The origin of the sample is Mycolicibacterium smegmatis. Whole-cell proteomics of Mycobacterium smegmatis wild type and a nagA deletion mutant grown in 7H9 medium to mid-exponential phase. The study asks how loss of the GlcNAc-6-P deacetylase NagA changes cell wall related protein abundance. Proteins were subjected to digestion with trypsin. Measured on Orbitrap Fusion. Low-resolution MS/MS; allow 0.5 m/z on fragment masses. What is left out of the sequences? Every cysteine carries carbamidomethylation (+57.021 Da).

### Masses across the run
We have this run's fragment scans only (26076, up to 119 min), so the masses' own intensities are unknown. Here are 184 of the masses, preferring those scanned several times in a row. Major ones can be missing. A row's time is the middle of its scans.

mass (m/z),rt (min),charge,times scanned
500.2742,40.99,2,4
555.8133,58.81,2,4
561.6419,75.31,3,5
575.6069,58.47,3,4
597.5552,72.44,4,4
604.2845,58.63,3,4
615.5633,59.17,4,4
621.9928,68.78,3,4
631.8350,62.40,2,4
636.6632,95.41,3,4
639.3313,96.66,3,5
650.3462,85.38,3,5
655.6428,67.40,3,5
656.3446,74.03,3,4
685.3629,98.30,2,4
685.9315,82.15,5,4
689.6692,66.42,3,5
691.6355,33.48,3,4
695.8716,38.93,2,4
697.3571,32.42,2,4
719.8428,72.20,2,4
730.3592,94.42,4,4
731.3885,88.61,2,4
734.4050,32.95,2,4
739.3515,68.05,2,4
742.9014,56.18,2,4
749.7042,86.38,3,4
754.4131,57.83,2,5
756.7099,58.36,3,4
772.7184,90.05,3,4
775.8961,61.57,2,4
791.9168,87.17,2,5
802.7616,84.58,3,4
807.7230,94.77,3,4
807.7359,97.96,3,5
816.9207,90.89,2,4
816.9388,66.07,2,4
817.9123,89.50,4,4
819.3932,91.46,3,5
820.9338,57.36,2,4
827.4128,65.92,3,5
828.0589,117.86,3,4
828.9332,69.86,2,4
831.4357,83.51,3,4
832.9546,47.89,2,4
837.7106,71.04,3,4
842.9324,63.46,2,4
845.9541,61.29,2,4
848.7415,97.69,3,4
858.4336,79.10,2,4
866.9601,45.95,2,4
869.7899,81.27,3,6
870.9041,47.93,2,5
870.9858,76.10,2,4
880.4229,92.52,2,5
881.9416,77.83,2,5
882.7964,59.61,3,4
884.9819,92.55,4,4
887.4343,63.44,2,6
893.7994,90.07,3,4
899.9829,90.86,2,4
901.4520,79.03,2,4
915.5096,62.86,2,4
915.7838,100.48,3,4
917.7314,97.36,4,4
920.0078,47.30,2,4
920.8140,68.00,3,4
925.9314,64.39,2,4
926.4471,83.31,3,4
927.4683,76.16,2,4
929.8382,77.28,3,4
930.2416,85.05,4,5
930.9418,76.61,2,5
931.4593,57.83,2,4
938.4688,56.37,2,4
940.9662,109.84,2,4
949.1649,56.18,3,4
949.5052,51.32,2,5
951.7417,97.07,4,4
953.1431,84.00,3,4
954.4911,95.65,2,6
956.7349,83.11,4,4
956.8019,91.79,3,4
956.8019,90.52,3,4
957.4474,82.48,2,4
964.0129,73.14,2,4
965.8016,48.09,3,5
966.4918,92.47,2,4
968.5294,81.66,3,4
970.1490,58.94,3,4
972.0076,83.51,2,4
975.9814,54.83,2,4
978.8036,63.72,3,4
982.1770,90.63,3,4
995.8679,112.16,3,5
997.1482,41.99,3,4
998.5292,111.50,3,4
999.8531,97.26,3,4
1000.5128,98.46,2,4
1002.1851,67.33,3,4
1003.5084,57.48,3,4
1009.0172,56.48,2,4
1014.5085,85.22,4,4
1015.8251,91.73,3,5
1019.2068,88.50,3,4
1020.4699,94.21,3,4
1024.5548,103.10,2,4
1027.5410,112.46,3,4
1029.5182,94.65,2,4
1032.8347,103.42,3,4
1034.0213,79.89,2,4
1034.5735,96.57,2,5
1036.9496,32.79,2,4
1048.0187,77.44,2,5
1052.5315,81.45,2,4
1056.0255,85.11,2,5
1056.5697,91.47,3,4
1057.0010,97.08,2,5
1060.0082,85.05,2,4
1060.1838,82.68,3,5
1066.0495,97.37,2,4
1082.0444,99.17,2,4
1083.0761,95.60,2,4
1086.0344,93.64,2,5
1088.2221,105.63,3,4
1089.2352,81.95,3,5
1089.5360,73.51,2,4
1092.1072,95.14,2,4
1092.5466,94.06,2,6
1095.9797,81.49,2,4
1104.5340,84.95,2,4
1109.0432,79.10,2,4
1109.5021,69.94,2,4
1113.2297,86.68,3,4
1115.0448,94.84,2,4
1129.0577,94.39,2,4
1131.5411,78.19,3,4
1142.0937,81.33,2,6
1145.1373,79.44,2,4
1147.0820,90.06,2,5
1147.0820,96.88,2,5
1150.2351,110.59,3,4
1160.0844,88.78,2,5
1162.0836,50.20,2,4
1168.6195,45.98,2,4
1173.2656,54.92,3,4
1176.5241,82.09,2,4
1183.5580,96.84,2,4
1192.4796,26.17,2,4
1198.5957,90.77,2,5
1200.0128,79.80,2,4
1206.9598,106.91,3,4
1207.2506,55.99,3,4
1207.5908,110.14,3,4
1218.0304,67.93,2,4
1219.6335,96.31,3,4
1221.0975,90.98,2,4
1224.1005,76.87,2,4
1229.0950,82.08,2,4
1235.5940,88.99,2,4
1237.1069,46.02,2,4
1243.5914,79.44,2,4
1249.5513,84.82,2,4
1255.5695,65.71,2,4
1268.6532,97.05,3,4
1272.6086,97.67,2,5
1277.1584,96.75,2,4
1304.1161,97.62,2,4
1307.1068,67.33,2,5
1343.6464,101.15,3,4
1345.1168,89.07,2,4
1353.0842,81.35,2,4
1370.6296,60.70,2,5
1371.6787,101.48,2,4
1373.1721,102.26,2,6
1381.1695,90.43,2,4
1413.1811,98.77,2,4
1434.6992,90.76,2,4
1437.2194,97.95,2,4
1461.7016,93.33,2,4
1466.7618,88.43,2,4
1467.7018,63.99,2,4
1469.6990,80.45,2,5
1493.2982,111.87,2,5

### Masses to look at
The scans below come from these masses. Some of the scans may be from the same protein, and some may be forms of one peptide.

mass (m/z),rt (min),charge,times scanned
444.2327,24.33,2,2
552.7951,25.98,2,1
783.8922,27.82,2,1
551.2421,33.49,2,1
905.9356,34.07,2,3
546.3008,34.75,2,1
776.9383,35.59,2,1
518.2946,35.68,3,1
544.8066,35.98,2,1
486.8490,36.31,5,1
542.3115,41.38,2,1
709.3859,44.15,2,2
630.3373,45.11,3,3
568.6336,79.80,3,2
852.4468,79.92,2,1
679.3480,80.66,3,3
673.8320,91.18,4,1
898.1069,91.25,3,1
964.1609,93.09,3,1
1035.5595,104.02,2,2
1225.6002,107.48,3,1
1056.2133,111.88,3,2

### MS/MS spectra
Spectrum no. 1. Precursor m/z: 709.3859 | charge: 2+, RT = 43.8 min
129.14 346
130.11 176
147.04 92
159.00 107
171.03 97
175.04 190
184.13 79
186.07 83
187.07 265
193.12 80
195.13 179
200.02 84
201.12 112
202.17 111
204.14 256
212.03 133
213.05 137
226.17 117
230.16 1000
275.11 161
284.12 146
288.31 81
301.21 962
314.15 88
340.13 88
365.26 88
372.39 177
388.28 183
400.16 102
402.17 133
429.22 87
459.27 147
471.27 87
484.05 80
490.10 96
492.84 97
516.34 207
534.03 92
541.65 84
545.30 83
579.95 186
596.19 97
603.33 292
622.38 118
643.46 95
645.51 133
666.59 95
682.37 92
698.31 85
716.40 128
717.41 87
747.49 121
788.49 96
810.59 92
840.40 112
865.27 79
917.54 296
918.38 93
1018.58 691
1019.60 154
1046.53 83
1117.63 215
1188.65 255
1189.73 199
Leading candidate: TQAVTSNLSGALAGK 0.99
Interpreted peaks:
147.04,y(1)
204.14,y(2)
275.11,y(3)
388.28,y(4)
459.27,y(5)
516.34,y(6)
603.33,y(7)
716.40,y(8)
917.54,y(10)
1018.58,y(11)
1117.63,y(12)
1188.65,y(13)
230.16,b(2)
301.21,b(3)
400.16,b(4)
129.14,y(1)-H2O
212.03,b(2)-H2O
213.05,b(2)-NH3
284.12,b(3)-NH3
918.38,y(10) isotope
1019.60,y(11) isotope
1189.73,y(13) isotope

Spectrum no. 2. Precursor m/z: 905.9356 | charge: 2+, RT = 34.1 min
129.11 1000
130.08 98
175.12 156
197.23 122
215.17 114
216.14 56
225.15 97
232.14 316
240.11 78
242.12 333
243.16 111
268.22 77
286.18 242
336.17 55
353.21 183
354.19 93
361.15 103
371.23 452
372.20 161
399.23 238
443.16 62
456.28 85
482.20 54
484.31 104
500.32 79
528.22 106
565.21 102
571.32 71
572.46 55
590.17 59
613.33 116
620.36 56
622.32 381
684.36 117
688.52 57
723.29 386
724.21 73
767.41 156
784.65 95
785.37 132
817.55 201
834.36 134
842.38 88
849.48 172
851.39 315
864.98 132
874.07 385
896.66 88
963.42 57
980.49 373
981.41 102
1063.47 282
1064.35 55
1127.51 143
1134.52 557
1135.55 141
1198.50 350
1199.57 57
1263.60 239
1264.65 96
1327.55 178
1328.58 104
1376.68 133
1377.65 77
Leading candidate: LKELEAM(ox)EQTGGFEGR 0.99
Interpreted peaks:
175.12,y(1)
232.14,y(2)
361.15,y(3)
565.21,y(5)
622.32,y(6)
723.29,y(7)
851.39,y(8)
980.49,y(9)
1127.51,y(10)
1198.50,y(11)
1327.55,y(12)
785.37,y(14)++
849.48,y(15)++
242.12,b(2)
371.23,b(3)
484.31,b(4)
613.33,b(5)
684.36,b(6)
215.17,y(2)-NH3
834.36,y(8)-NH3
963.42,y(9)-NH3
225.15,b(2)-NH3
353.21,b(3)-H2O
456.28,a(4)
372.20,b(3) isotope
724.21,y(7) isotope
981.41,y(9) isotope
1199.57,y(11) isotope
1328.58,y(12) isotope

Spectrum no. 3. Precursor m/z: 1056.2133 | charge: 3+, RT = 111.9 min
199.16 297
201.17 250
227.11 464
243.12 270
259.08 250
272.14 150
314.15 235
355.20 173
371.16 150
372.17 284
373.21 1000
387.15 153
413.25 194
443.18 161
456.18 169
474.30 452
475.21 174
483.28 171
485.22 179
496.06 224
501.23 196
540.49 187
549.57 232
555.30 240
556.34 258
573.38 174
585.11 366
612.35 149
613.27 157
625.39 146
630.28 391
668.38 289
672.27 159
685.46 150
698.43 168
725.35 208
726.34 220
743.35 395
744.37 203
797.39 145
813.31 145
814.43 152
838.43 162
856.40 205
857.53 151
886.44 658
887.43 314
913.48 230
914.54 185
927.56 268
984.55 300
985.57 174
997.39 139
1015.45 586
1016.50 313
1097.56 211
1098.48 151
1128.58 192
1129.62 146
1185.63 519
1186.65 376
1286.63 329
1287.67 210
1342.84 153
Leading candidate: AATQEEIIAGLAEIIEEVTGIEPSEVTPEK 0.99
Interpreted peaks:
373.21,y(3)
474.30,y(4)
573.38,y(5)
886.44,y(8)
1015.45,y(9)
1128.58,y(10)
1185.63,y(11)
1286.63,y(12)
372.17,b(4)
501.23,b(5)
630.28,b(6)
743.35,b(7)
856.40,b(8)
927.56,b(9)
984.55,b(10)
1097.56,b(11)
555.30,y(5)-H2O
556.34,y(5)-NH3
483.28,b(5)-H2O
612.35,b(6)-H2O
613.27,b(6)-NH3
725.35,b(7)-H2O
726.34,b(7)-NH3
838.43,b(8)-H2O
355.20,b(4)-NH3 or y(3)-H2O
475.21,y(4) isotope
744.37,b(7) isotope
887.43,y(8) isotope
985.57,b(10) isotope
1016.50,y(9) isotope
1098.48,b(11) isotope
1129.62,y(10) isotope
1186.65,y(11) isotope
1287.67,y(12) isotope

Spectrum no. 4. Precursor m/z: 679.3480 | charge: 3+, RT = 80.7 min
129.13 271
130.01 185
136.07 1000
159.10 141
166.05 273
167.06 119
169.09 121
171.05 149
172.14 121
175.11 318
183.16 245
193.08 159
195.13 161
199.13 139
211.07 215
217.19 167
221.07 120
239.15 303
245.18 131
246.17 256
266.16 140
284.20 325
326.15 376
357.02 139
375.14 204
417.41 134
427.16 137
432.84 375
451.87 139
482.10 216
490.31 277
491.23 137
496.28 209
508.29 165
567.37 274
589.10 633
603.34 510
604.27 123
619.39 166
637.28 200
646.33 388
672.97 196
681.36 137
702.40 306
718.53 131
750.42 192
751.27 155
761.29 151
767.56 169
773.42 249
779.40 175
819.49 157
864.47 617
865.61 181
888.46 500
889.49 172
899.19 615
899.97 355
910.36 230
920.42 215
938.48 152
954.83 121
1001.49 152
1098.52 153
Leading candidate: ELHQEISTPLDAVIDEAR 0.99
Interpreted peaks:
175.11,y(1)
246.17,y(2)
375.14,y(3)
603.34,y(5)
702.40,y(6)
773.42,y(7)
888.46,y(8)
1001.49,y(9)
1098.52,y(10)
508.29,b(4)
637.28,b(5)
750.42,b(6)
938.48,b(8)
619.39,b(5)-H2O
920.42,b(8)-H2O
490.31,y(4) or b(4)-H2O
604.27,y(5) isotope
889.49,y(8) isotope

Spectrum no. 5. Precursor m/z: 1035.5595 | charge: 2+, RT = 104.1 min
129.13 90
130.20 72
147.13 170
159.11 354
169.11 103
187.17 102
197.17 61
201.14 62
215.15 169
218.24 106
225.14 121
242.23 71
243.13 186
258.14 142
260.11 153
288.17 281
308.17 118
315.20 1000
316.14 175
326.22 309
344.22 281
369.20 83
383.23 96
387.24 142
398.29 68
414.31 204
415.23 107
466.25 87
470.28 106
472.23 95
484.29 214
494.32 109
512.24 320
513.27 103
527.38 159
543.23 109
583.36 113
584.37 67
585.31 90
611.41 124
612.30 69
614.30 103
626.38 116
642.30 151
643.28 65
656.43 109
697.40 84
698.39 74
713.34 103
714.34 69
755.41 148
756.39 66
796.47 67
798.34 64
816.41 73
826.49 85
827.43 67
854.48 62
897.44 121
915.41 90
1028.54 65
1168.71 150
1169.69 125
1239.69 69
Leading candidate: ELTWVTTAGDVEAAVLVPAK 0.99
Interpreted peaks:
147.13,y(1)
218.24,y(2)
315.20,y(3)
414.31,y(4)
527.38,y(5)
626.38,y(6)
697.40,y(7)
897.44,y(9)
1168.71,y(12)
1239.69,y(13)
243.13,b(2)
344.22,b(3)
129.13,y(1)-H2O
201.14,y(2)-NH3
225.14,b(2)-H2O
326.22,b(3)-H2O
512.24,b(4)-H2O
215.15,a(2)
611.41,b(5)-H2O or y(13)-H2O++
159.11,immonium W
513.27,b(4)-H2O isotope
1169.69,y(12) isotope

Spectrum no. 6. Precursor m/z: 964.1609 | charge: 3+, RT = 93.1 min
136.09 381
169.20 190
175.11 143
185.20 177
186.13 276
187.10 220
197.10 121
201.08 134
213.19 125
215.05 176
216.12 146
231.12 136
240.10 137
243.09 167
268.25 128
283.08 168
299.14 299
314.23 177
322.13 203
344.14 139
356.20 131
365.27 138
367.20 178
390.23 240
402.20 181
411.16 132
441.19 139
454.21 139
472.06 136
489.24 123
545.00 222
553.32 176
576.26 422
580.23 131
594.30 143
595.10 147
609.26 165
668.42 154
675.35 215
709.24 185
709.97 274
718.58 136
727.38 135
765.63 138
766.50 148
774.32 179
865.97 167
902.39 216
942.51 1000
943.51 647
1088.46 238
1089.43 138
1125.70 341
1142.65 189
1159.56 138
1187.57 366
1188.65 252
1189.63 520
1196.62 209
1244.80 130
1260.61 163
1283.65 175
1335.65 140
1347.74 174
Leading candidate: VTAERETDEGVFTLEASLPAVVSVNEK 0.99
Interpreted peaks:
390.23,y(3)
489.24,y(4)
576.26,y(5)
675.35,y(6)
774.32,y(7)
942.51,y(9)
1142.65,y(11)
201.08,b(2)
902.39,b(8)
1088.46,b(10)
545.00,b(10)++
1187.57,b(11)
594.30,b(11)++
718.58,b(13)++
1125.70,y(11)-NH3
1196.62,y(12)-NH3
865.97,b(16)-H2O++
1159.56,a(11)
943.51,y(9) isotope
1089.43,b(10) isotope
1188.65,b(11) isotope

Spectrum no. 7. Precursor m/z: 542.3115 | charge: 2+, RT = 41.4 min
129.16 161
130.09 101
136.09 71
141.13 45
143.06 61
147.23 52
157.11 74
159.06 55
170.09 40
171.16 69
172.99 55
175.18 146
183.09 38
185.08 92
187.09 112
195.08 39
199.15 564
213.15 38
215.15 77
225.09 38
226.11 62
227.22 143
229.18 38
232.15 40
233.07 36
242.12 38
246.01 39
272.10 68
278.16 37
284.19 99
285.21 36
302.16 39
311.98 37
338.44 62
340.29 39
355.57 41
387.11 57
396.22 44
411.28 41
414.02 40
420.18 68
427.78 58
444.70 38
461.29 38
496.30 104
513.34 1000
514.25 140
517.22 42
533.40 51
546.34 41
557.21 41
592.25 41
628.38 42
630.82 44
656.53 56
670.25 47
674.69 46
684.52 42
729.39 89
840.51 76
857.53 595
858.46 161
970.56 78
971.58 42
Leading candidate: ILGATDPQLR 0.99
Interpreted peaks:
175.18,y(1)
513.34,y(4)
628.38,y(5)
729.39,y(6)
857.53,y(8)
970.56,y(9)
227.22,b(2)
284.19,b(3)
157.11,y(1)-H2O
496.30,y(4)-NH3
840.51,y(8)-NH3
199.15,a(2)
514.25,y(4) isotope
858.46,y(8) isotope
971.58,y(9) isotope

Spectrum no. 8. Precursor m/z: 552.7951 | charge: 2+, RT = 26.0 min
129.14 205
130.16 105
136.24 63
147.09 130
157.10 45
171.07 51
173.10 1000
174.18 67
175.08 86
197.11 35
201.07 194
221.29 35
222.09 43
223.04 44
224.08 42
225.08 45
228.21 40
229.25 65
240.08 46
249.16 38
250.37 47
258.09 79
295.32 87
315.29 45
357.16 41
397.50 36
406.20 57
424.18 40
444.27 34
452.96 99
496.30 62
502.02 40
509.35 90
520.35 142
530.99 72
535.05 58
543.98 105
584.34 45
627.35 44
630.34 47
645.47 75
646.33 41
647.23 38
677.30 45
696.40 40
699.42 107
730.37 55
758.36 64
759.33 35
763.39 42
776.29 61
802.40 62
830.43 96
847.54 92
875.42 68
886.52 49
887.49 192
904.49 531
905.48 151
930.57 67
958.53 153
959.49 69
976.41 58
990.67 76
Leading candidate: SLGGIRDMQK 0.99
Interpreted peaks:
147.09,y(1)
406.20,y(3)
677.30,y(5)
847.54,y(7)
904.49,y(8)
452.96,y(8)++
509.35,y(9)++
201.07,b(2)
315.29,b(4)
584.34,b(6)
699.42,b(7)
830.43,b(8)
958.53,b(9)
129.14,y(1)-H2O
886.52,y(8)-H2O
887.49,y(8)-NH3
240.08,b(3)-H2O
173.10,a(2)
802.40,a(8)
543.98,parent-H2O++
905.48,y(8) isotope
959.49,b(9) isotope

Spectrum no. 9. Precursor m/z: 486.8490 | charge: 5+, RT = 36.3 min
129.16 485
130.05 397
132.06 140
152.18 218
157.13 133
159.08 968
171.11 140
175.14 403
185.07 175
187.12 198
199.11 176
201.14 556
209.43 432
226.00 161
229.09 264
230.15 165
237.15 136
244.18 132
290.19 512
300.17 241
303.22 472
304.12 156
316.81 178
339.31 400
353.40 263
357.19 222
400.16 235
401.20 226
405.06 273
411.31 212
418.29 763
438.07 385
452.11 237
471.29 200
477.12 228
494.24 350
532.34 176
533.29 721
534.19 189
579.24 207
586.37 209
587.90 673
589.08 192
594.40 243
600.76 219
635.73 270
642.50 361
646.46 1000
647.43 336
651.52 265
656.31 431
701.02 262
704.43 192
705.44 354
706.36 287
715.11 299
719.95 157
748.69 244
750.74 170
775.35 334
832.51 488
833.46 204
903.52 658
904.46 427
Leading candidate: VEDKNVHIGPSDHVAWLDDRK 0.99
Interpreted peaks:
303.22,y(2)
152.18,y(2)++
418.29,y(3)
533.29,y(4)
832.51,y(6)
903.52,y(7)
719.95,y(12)++
748.69,y(13)++
229.09,b(2)
586.37,b(5)
715.11,b(13)++
129.16,y(1)-H2O
201.14,a(2)
646.46,y(5) or b(12)++
159.08,immonium W
534.19,y(4) isotope
833.46,y(6) isotope
904.46,y(7) isotope

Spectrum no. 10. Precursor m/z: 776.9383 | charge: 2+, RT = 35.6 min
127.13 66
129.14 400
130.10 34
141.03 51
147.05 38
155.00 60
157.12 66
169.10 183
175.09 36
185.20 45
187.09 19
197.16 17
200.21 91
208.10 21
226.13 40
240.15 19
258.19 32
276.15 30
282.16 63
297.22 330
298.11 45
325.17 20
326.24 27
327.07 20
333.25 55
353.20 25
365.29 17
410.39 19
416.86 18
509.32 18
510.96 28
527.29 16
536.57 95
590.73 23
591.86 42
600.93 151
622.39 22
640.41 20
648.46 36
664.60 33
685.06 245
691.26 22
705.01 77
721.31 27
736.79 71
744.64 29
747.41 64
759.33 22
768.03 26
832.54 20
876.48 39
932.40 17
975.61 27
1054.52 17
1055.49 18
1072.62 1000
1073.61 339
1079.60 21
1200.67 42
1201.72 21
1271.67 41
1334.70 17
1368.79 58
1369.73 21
Leading candidate: ALPAKPVEVSVEGTR 0.99
Interpreted peaks:
175.09,y(1)
276.15,y(2)
333.25,y(3)
648.46,y(6)
747.41,y(7)
876.48,y(8)
1072.62,y(10)
536.57,y(10)++
1200.67,y(11)
600.93,y(11)++
1271.67,y(12)
1368.79,y(13)
685.06,y(13)++
185.20,b(2)
282.16,b(3)
353.20,b(4)
258.19,y(2)-H2O
591.86,y(11)-H2O++
325.17,a(4)
768.03,parent-H2O++
1073.61,y(10) isotope
1201.72,y(11) isotope
1369.73,y(13) isotope

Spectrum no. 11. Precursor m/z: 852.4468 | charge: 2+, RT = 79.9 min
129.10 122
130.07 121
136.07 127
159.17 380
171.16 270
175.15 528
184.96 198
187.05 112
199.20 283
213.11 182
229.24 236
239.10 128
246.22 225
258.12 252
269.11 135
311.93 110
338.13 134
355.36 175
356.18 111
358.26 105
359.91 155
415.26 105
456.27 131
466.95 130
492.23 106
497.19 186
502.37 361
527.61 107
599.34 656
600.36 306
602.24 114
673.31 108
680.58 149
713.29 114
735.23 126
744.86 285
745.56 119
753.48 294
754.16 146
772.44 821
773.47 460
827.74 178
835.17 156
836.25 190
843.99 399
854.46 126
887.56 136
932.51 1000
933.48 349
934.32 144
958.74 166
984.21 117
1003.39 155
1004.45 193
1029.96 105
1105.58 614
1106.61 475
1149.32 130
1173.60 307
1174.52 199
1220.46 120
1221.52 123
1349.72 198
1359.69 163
Leading candidate: VVREDFADAVAWVAR 0.99
Interpreted peaks:
175.15,y(1)
246.22,y(2)
602.24,y(5)
772.44,y(7)
887.56,y(8)
1105.58,y(10)
1349.72,y(12)
753.48,y(13)++
199.20,b(2)
355.36,b(3)
599.34,b(5)
932.51,b(8)
466.95,b(8)++
1003.39,b(9)
502.37,b(9)++
1173.60,b(11)
1359.69,b(12)
680.58,b(12)++
229.24,y(2)-NH3
171.16,a(2)
456.27,a(4)
159.17,immonium W
600.36,b(5) isotope
773.47,y(7) isotope
933.48,b(8) isotope
1106.61,y(10) isotope
1174.52,b(11) isotope

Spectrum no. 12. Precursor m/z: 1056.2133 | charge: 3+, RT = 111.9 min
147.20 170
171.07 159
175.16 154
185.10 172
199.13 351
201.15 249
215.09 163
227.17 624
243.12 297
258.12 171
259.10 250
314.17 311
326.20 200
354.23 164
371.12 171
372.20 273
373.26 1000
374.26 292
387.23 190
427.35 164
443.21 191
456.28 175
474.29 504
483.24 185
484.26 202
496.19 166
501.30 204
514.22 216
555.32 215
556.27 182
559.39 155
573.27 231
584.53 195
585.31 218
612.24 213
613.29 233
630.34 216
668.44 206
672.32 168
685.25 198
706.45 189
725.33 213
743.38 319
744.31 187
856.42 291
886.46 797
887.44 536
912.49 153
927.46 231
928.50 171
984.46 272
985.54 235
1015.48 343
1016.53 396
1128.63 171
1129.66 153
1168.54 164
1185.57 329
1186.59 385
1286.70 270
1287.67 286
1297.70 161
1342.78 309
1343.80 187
Same precursor as scan 3 and at about the same time. The peaks in common include scan 3's y(3), y(4), y(5), y(8), y(9), y(10), y(11) and y(12).
Leading candidate: AATQEEIIAGLAEIIEEVTGIEPSEVTPEK 0.99
Interpreted peaks:
147.20,y(1)
373.26,y(3)
474.29,y(4)
573.27,y(5)
886.46,y(8)
1015.48,y(9)
1128.63,y(10)
1185.57,y(11)
1286.70,y(12)
372.20,b(4)
501.30,b(5)
630.34,b(6)
743.38,b(7)
856.42,b(8)
927.46,b(9)
984.46,b(10)
1297.70,b(13)
258.12,y(2)-H2O
259.10,y(2)-NH3
456.28,y(4)-H2O
555.32,y(5)-H2O
354.23,b(4)-H2O
483.24,b(5)-H2O
484.26,b(5)-NH3
612.24,b(6)-H2O
613.29,b(6)-NH3
725.33,b(7)-H2O
1168.54,b(12) or y(11)-NH3
374.26,y(3) isotope
744.31,b(7) isotope
887.44,y(8) isotope
928.50,b(9) isotope
1129.66,y(10) isotope

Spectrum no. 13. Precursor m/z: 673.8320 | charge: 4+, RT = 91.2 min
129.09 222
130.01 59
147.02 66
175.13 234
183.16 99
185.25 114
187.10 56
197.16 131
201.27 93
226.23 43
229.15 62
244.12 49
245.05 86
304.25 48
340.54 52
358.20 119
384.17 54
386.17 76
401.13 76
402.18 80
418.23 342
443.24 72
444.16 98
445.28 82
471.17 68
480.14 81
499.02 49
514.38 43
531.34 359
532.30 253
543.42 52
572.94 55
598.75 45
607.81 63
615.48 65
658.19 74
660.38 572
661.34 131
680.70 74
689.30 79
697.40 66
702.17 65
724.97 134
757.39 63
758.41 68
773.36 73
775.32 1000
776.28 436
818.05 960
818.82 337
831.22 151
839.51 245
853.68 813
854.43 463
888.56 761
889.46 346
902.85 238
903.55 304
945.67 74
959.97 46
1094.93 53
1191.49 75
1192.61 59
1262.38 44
Leading candidate: KLSDGDFTLDREAADAVLDEINER 0.99
Interpreted peaks:
175.13,y(1)
304.25,y(2)
418.23,y(3)
531.34,y(4)
660.38,y(5)
775.32,y(6)
888.56,y(7)
444.16,b(4)
689.30,b(12)++
724.97,b(13)++
853.68,b(16)++
902.85,b(17)++
401.13,y(3)-NH3
514.38,y(4)-NH3
757.39,y(6)-H2O
818.05,b(15)++ or y(22)+++
661.34,y(5) isotope
776.28,y(6) isotope
889.46,y(7) isotope

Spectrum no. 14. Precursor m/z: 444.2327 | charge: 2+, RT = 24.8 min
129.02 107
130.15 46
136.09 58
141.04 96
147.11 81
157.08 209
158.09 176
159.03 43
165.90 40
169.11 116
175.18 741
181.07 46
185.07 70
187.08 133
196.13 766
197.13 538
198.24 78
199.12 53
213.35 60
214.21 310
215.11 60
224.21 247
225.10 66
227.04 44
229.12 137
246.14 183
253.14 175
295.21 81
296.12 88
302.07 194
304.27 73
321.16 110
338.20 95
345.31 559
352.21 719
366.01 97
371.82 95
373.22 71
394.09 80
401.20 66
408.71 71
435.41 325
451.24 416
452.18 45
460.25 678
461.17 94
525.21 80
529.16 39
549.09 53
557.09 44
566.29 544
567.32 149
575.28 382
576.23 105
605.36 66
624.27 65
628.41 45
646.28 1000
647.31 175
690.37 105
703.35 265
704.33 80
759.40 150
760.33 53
Leading candidate: QLADDVAR 0.99
Interpreted peaks:
175.18,y(1)
246.14,y(2)
345.31,y(3)
460.25,y(4)
575.28,y(5)
646.28,y(6)
759.40,y(7)
157.08,y(1)-H2O
229.12,y(2)-NH3
224.21,b(2)-H2O
295.21,b(3)-H2O
296.12,b(3)-NH3
525.21,b(5)-H2O
624.27,b(6)-H2O
214.21,a(2)
435.41,parent-H2O++
461.17,y(4) isotope
576.23,y(5) isotope
647.31,y(6) isotope
760.33,y(7) isotope

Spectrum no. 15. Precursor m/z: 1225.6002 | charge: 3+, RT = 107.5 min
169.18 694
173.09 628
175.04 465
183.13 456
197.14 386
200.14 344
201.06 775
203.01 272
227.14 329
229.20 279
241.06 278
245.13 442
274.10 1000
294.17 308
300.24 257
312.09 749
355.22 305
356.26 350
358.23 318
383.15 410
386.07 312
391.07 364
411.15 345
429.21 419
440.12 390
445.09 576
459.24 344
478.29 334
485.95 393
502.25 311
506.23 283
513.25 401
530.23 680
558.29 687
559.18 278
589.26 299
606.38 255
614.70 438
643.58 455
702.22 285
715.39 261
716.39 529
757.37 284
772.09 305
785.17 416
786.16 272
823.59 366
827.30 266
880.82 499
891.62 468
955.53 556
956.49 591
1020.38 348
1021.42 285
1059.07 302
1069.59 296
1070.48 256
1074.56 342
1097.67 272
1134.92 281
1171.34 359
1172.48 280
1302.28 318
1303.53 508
Leading candidate: AEEDLPVDFAGEPLTIAFNPTYLTDGLGSLHSER 0.90
Interpreted peaks:
175.04,y(1)
391.07,y(3)
785.17,y(7)
955.53,y(9)
1171.34,y(11)
823.59,y(15)++
201.06,b(2)
445.09,b(4)
558.29,b(5)
1303.53,b(24)++
1069.59,b(10)-H2O
173.09,a(2)
559.18,b(5) isotope
786.16,y(7) isotope
1172.48,y(11) isotope

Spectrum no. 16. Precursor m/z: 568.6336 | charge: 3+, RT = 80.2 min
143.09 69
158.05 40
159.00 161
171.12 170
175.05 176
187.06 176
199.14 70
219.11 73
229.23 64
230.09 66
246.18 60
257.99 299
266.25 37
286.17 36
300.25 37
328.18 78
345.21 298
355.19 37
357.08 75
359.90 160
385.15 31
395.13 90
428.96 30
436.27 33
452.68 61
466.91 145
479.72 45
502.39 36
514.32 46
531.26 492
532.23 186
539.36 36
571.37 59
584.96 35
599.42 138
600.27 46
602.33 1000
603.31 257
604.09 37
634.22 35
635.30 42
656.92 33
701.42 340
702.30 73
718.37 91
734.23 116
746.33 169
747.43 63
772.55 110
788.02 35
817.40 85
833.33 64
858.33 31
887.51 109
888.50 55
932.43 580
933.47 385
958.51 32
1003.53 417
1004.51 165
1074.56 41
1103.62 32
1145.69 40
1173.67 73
Same neutral mass as scan 11, in a different charge state and at about the same time. The peaks in common include that scan's b(9), b(9)++, b(11), y(1), y(2), y(5), y(7) and y(8).
Leading candidate: VVREDFADAVAWVAR 0.99
Interpreted peaks:
175.05,y(1)
246.18,y(2)
345.21,y(3)
531.26,y(4)
266.25,y(4)++
602.33,y(5)
701.42,y(6)
772.55,y(7)
887.51,y(8)
958.51,y(9)
479.72,y(9)++
199.14,b(2)
355.19,b(3)
599.42,b(5)
300.25,b(5)++
746.33,b(6)
817.40,b(7)
932.43,b(8)
466.91,b(8)++
1003.53,b(9)
502.39,b(9)++
1173.67,b(11)
158.05,y(1)-NH3
328.18,y(3)-NH3
514.32,y(4)-NH3
171.12,a(2)
718.37,a(6)
159.00,immonium W
532.23,y(4) isotope
600.27,b(5) isotope
603.31,y(5) isotope
702.30,y(6) isotope
747.43,b(6) isotope
888.50,y(8) isotope
933.47,b(8) isotope
1004.51,b(9) isotope

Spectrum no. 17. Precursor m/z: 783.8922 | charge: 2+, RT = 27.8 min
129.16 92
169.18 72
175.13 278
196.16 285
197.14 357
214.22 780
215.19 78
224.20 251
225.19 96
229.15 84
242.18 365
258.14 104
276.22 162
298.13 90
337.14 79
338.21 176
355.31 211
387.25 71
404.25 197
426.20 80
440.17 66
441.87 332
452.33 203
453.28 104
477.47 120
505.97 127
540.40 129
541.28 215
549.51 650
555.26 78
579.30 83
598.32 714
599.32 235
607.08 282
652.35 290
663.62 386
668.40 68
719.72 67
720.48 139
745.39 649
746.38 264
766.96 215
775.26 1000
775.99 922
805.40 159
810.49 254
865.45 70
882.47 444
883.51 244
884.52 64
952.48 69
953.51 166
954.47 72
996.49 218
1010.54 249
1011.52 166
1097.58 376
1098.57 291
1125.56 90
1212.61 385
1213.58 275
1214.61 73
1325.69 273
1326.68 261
Leading candidate: QLLDSGAHFGHQTR 0.99
Interpreted peaks:
175.13,y(1)
276.22,y(2)
404.25,y(3)
541.28,y(4)
598.32,y(5)
745.39,y(6)
882.47,y(7)
441.87,y(7)++
953.51,y(8)
477.47,y(8)++
1010.54,y(9)
505.97,y(9)++
1097.58,y(10)
549.51,y(10)++
1212.61,y(11)
607.08,y(11)++
1325.69,y(12)
663.62,y(12)++
242.18,b(2)
355.31,b(3)
258.14,y(2)-H2O
387.25,y(3)-NH3
865.45,y(7)-NH3
224.20,b(2)-H2O
337.14,b(3)-H2O
338.21,b(3)-NH3
452.33,b(4)-H2O
668.40,b(7)-NH3
805.40,b(8)-NH3
952.48,b(9)-NH3
214.22,a(2)
540.40,b(5)-NH3 or y(10)-H2O++
775.26,parent-H2O++
599.32,y(5) isotope
746.38,y(6) isotope
883.51,y(7) isotope
954.47,y(8) isotope
1011.52,y(9) isotope
1098.57,y(10) isotope
1213.58,y(11) isotope
1326.68,y(12) isotope

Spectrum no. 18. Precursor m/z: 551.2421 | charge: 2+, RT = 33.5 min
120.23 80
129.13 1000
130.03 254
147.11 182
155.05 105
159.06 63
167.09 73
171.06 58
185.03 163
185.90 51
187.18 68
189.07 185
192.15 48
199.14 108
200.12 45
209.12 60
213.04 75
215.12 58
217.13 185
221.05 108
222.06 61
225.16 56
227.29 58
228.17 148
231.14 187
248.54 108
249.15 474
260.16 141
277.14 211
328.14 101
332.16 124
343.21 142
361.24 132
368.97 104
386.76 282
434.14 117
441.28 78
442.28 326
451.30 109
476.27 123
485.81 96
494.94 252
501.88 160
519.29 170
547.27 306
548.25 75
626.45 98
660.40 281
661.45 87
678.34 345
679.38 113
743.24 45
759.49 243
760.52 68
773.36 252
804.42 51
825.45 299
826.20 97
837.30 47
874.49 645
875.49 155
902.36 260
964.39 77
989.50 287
Leading candidate: M(ox)EFSDDTLK 0.99
Interpreted peaks:
147.11,y(1)
260.16,y(2)
361.24,y(3)
476.27,y(4)
678.34,y(6)
825.45,y(7)
277.14,b(2)
129.13,y(1)-H2O
343.21,y(3)-H2O
660.40,y(6)-H2O
249.15,a(2)
661.45,y(6)-H2O isotope
679.38,y(6) isotope

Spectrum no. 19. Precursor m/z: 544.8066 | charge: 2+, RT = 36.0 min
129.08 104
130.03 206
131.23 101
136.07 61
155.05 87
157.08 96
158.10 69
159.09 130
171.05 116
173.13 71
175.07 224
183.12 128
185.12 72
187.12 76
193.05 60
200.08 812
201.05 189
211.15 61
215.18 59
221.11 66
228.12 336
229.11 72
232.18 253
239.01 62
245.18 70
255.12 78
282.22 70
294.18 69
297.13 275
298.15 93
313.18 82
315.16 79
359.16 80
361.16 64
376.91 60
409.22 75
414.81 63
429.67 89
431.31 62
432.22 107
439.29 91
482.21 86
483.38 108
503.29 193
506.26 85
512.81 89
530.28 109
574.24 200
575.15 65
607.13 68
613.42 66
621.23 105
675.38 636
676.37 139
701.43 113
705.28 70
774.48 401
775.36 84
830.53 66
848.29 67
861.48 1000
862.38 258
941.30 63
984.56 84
Leading candidate: NLSVTAAAVSR 0.99
Interpreted peaks:
175.07,y(1)
361.16,y(3)
432.22,y(4)
503.29,y(5)
574.24,y(6)
675.38,y(7)
774.48,y(8)
861.48,y(9)
431.31,y(9)++
228.12,b(2)
315.16,b(3)
157.08,y(1)-H2O
245.18,y(2)-NH3
211.15,b(2)-NH3
297.13,b(3)-H2O
200.08,a(2)
575.15,y(6) isotope
676.37,y(7) isotope
775.36,y(8) isotope
862.38,y(9) isotope

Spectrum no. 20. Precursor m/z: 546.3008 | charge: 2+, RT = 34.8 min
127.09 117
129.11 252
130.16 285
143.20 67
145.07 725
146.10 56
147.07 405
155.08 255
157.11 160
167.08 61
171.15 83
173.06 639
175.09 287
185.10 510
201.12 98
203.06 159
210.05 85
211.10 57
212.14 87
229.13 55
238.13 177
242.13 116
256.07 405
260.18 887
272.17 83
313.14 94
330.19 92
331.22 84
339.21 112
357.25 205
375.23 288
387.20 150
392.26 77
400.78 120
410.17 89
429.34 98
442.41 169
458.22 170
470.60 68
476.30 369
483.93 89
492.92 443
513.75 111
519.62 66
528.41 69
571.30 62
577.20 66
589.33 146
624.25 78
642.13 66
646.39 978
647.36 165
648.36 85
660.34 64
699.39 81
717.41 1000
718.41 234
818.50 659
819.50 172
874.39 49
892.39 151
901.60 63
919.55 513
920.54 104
Leading candidate: ATTTAGLTDLK 0.99
Interpreted peaks:
147.07,y(1)
260.18,y(2)
476.30,y(4)
589.33,y(5)
646.39,y(6)
717.41,y(7)
818.50,y(8)
919.55,y(9)
173.06,b(2)
129.11,y(1)-H2O
242.13,y(2)-H2O
571.30,y(5)-H2O
901.60,y(9)-H2O
155.08,b(2)-H2O
256.07,b(3)-H2O
145.07,a(2)
357.25,y(3)-H2O or b(4)-H2O
375.23,b(4) or y(3)
699.39,b(8)-H2O or y(7)-H2O
647.36,y(6) isotope
718.41,y(7) isotope
819.50,y(8) isotope
920.54,y(9) isotope

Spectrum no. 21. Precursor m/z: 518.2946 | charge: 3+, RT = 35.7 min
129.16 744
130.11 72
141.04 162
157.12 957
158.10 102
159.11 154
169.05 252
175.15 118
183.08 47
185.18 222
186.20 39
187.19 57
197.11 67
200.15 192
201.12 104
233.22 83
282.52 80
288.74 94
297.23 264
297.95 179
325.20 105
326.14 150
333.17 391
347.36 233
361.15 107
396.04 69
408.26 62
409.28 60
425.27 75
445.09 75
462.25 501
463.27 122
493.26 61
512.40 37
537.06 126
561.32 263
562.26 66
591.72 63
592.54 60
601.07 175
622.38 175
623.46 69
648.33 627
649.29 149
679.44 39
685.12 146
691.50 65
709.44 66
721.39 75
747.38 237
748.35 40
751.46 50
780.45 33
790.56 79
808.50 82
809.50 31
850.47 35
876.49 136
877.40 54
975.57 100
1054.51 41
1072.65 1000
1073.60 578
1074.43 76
Same neutral mass as scan 10, in a different charge state and at about the same time. Shared peaks include scan 10's y(3), y(6), y(7), y(8), y(10), y(10)++, y(11)++ and y(13)++.
Leading candidate: ALPAKPVEVSVEGTR 0.99
Interpreted peaks:
175.15,y(1)
333.17,y(3)
462.25,y(4)
561.32,y(5)
648.33,y(6)
747.38,y(7)
876.49,y(8)
975.57,y(9)
1072.65,y(10)
537.06,y(10)++
601.07,y(11)++
685.12,y(13)++
185.18,b(2)
157.12,a(2) or y(1)-H2O
463.27,y(4) isotope
562.26,y(5) isotope
649.29,y(6) isotope
748.35,y(7) isotope
877.40,y(8) isotope
1073.60,y(10) isotope

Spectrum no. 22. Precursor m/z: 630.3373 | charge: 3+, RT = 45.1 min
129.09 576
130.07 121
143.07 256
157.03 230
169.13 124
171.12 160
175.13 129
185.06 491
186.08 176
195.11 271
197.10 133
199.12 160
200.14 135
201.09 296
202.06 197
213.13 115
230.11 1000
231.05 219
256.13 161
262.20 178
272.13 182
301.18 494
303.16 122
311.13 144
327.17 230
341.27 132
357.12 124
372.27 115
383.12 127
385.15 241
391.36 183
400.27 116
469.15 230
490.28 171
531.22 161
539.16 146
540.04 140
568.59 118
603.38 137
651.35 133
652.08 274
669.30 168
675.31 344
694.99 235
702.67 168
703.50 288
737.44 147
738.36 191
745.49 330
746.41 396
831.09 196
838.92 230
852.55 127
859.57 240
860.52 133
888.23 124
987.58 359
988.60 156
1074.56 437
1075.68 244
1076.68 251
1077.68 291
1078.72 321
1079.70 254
Relative to scan 1, the neutral mass is about 471.23 Da heavier. The peaks in common include scan 1's b(2), b(3) and b(4). Moved by the same mass: scan 1's y(2) to 675.31 (y(6) here), y(3) to 746.41 (y(7) here), y(4) to 859.57 (y(8) here), y(6) to 987.58 (y(10) here), y(7) to 1074.56 (y(11) here).
Leading candidate: TQAVTSNLSGALAGKVEDK 0.99
Interpreted peaks:
262.20,y(2)
490.28,y(4)
675.31,y(6)
746.41,y(7)
859.57,y(8)
987.58,y(10)
1074.56,y(11)
651.35,y(13)++
694.99,y(14)++
745.49,y(15)++
230.11,b(2)
301.18,b(3)
400.27,b(4)
129.09,y(1)-H2O
213.13,b(2)-NH3
372.27,a(4)
860.52,y(8) isotope
988.60,y(10) isotope
1075.68,y(11) isotope

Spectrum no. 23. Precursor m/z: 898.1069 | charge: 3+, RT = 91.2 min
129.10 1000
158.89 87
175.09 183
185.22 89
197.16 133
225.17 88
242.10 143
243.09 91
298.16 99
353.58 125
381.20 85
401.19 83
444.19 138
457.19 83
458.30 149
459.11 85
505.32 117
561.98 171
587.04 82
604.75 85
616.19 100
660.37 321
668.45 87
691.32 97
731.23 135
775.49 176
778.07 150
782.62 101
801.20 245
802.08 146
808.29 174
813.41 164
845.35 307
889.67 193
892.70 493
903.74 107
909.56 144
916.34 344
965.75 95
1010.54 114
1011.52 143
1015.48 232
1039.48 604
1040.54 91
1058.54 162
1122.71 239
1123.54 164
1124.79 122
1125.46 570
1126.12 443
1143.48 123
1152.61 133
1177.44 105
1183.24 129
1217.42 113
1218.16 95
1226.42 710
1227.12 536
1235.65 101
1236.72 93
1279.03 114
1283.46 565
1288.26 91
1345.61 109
The same neutral mass as scan 13, at another charge and at about the same time. Recurring here: scan 13's b(4), y(1), y(5) and y(6).
Leading candidate: KLSDGDFTLDREAADAVLDEINER 0.90
Interpreted peaks:
175.09,y(1)
660.37,y(5)
775.49,y(6)
1058.54,y(9)
801.20,y(14)++
965.75,y(17)++
1039.48,y(18)++
1125.46,y(20)++
1226.42,y(22)++
242.10,b(2)
444.19,b(4)
616.19,b(6)
401.19,y(3)-NH3
225.17,b(2)-NH3

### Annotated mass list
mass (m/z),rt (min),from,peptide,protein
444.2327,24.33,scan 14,QLADDVAR,ino1
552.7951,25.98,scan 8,SLGGIRDMQK,rpsB
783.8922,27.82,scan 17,QLLDSGAHFGHQTR,rpsB
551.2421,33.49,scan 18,M(ox)EFSDDTLK,dnaN
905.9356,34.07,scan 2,LKELEAM(ox)EQTGGFEGR,rpsB
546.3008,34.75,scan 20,ATTTAGLTDLK,dnaN
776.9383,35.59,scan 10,ALPAKPVEVSVEGTR,dnaN
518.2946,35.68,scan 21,ALPAKPVEVSVEGTR,dnaN
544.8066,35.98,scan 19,NLSVTAAAVSR,Mucin (I7GC30)
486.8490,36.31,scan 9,VEDKNVHIGPSDHVAWLDDRK,ino1
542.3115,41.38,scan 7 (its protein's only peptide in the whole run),ILGATDPQLR,purE (rests on one peptide)
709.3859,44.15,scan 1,TQAVTSNLSGALAGK,ino1
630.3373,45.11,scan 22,TQAVTSNLSGALAGKVEDK,ino1
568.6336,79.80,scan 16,VVREDFADAVAWVAR,dnaN
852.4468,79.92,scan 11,VVREDFADAVAWVAR,dnaN
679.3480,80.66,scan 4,ELHQEISTPLDAVIDEAR,Mucin (I7GC30)
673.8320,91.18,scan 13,KLSDGDFTLDREAADAVLDEINER,etfB
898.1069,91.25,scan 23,KLSDGDFTLDREAADAVLDEINER,etfB
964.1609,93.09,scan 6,VTAERETDEGVFTLEASLPAVVSVNEK,etfB
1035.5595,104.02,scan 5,ELTWVTTAGDVEAAVLVPAK,dnaN
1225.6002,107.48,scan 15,AEEDLPVDFAGEPLTIAFNPTYLTDGLGSLHSER,dnaN
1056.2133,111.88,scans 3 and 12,AATQEEIIAGLAEIIEEVTGIEPSEVTPEK,acpM

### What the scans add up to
- Scans 1, 9, 14 and 22: 4 peptides of Inositol-3-phosphate synthase (ino1, A0R7G6). These scans cover residues 245-280 and 347-354 of its 363 residues.
- Scans 2, 8 and 17: 3 peptides of Small ribosomal subunit protein uS2 (rpsB, A0QVB8). These scans cover residues 8-21, 114-129 and 147-156 of its 277 residues.
- Scans 4 and 19: 2 peptides of Mucin (MSMEI_4295, I7GC30). These scans cover residues 69-79 and 83-100 of its 125 residues.
- Scans 5, 10, 11, 15, 16, 18, 20 and 21: 6 peptides of Beta sliding clamp (dnaN, A0QND6). These scans cover residues 2-12, 15-29, 90-104, 188-207, 297-305 and 316-349 of its 397 residues.
- Scans 6, 13 and 23: 2 peptides of Electron transfer flavoprotein subunit beta (etfB, I7G6A9). These scans cover residues 19-42 and 158-184 of its 263 residues.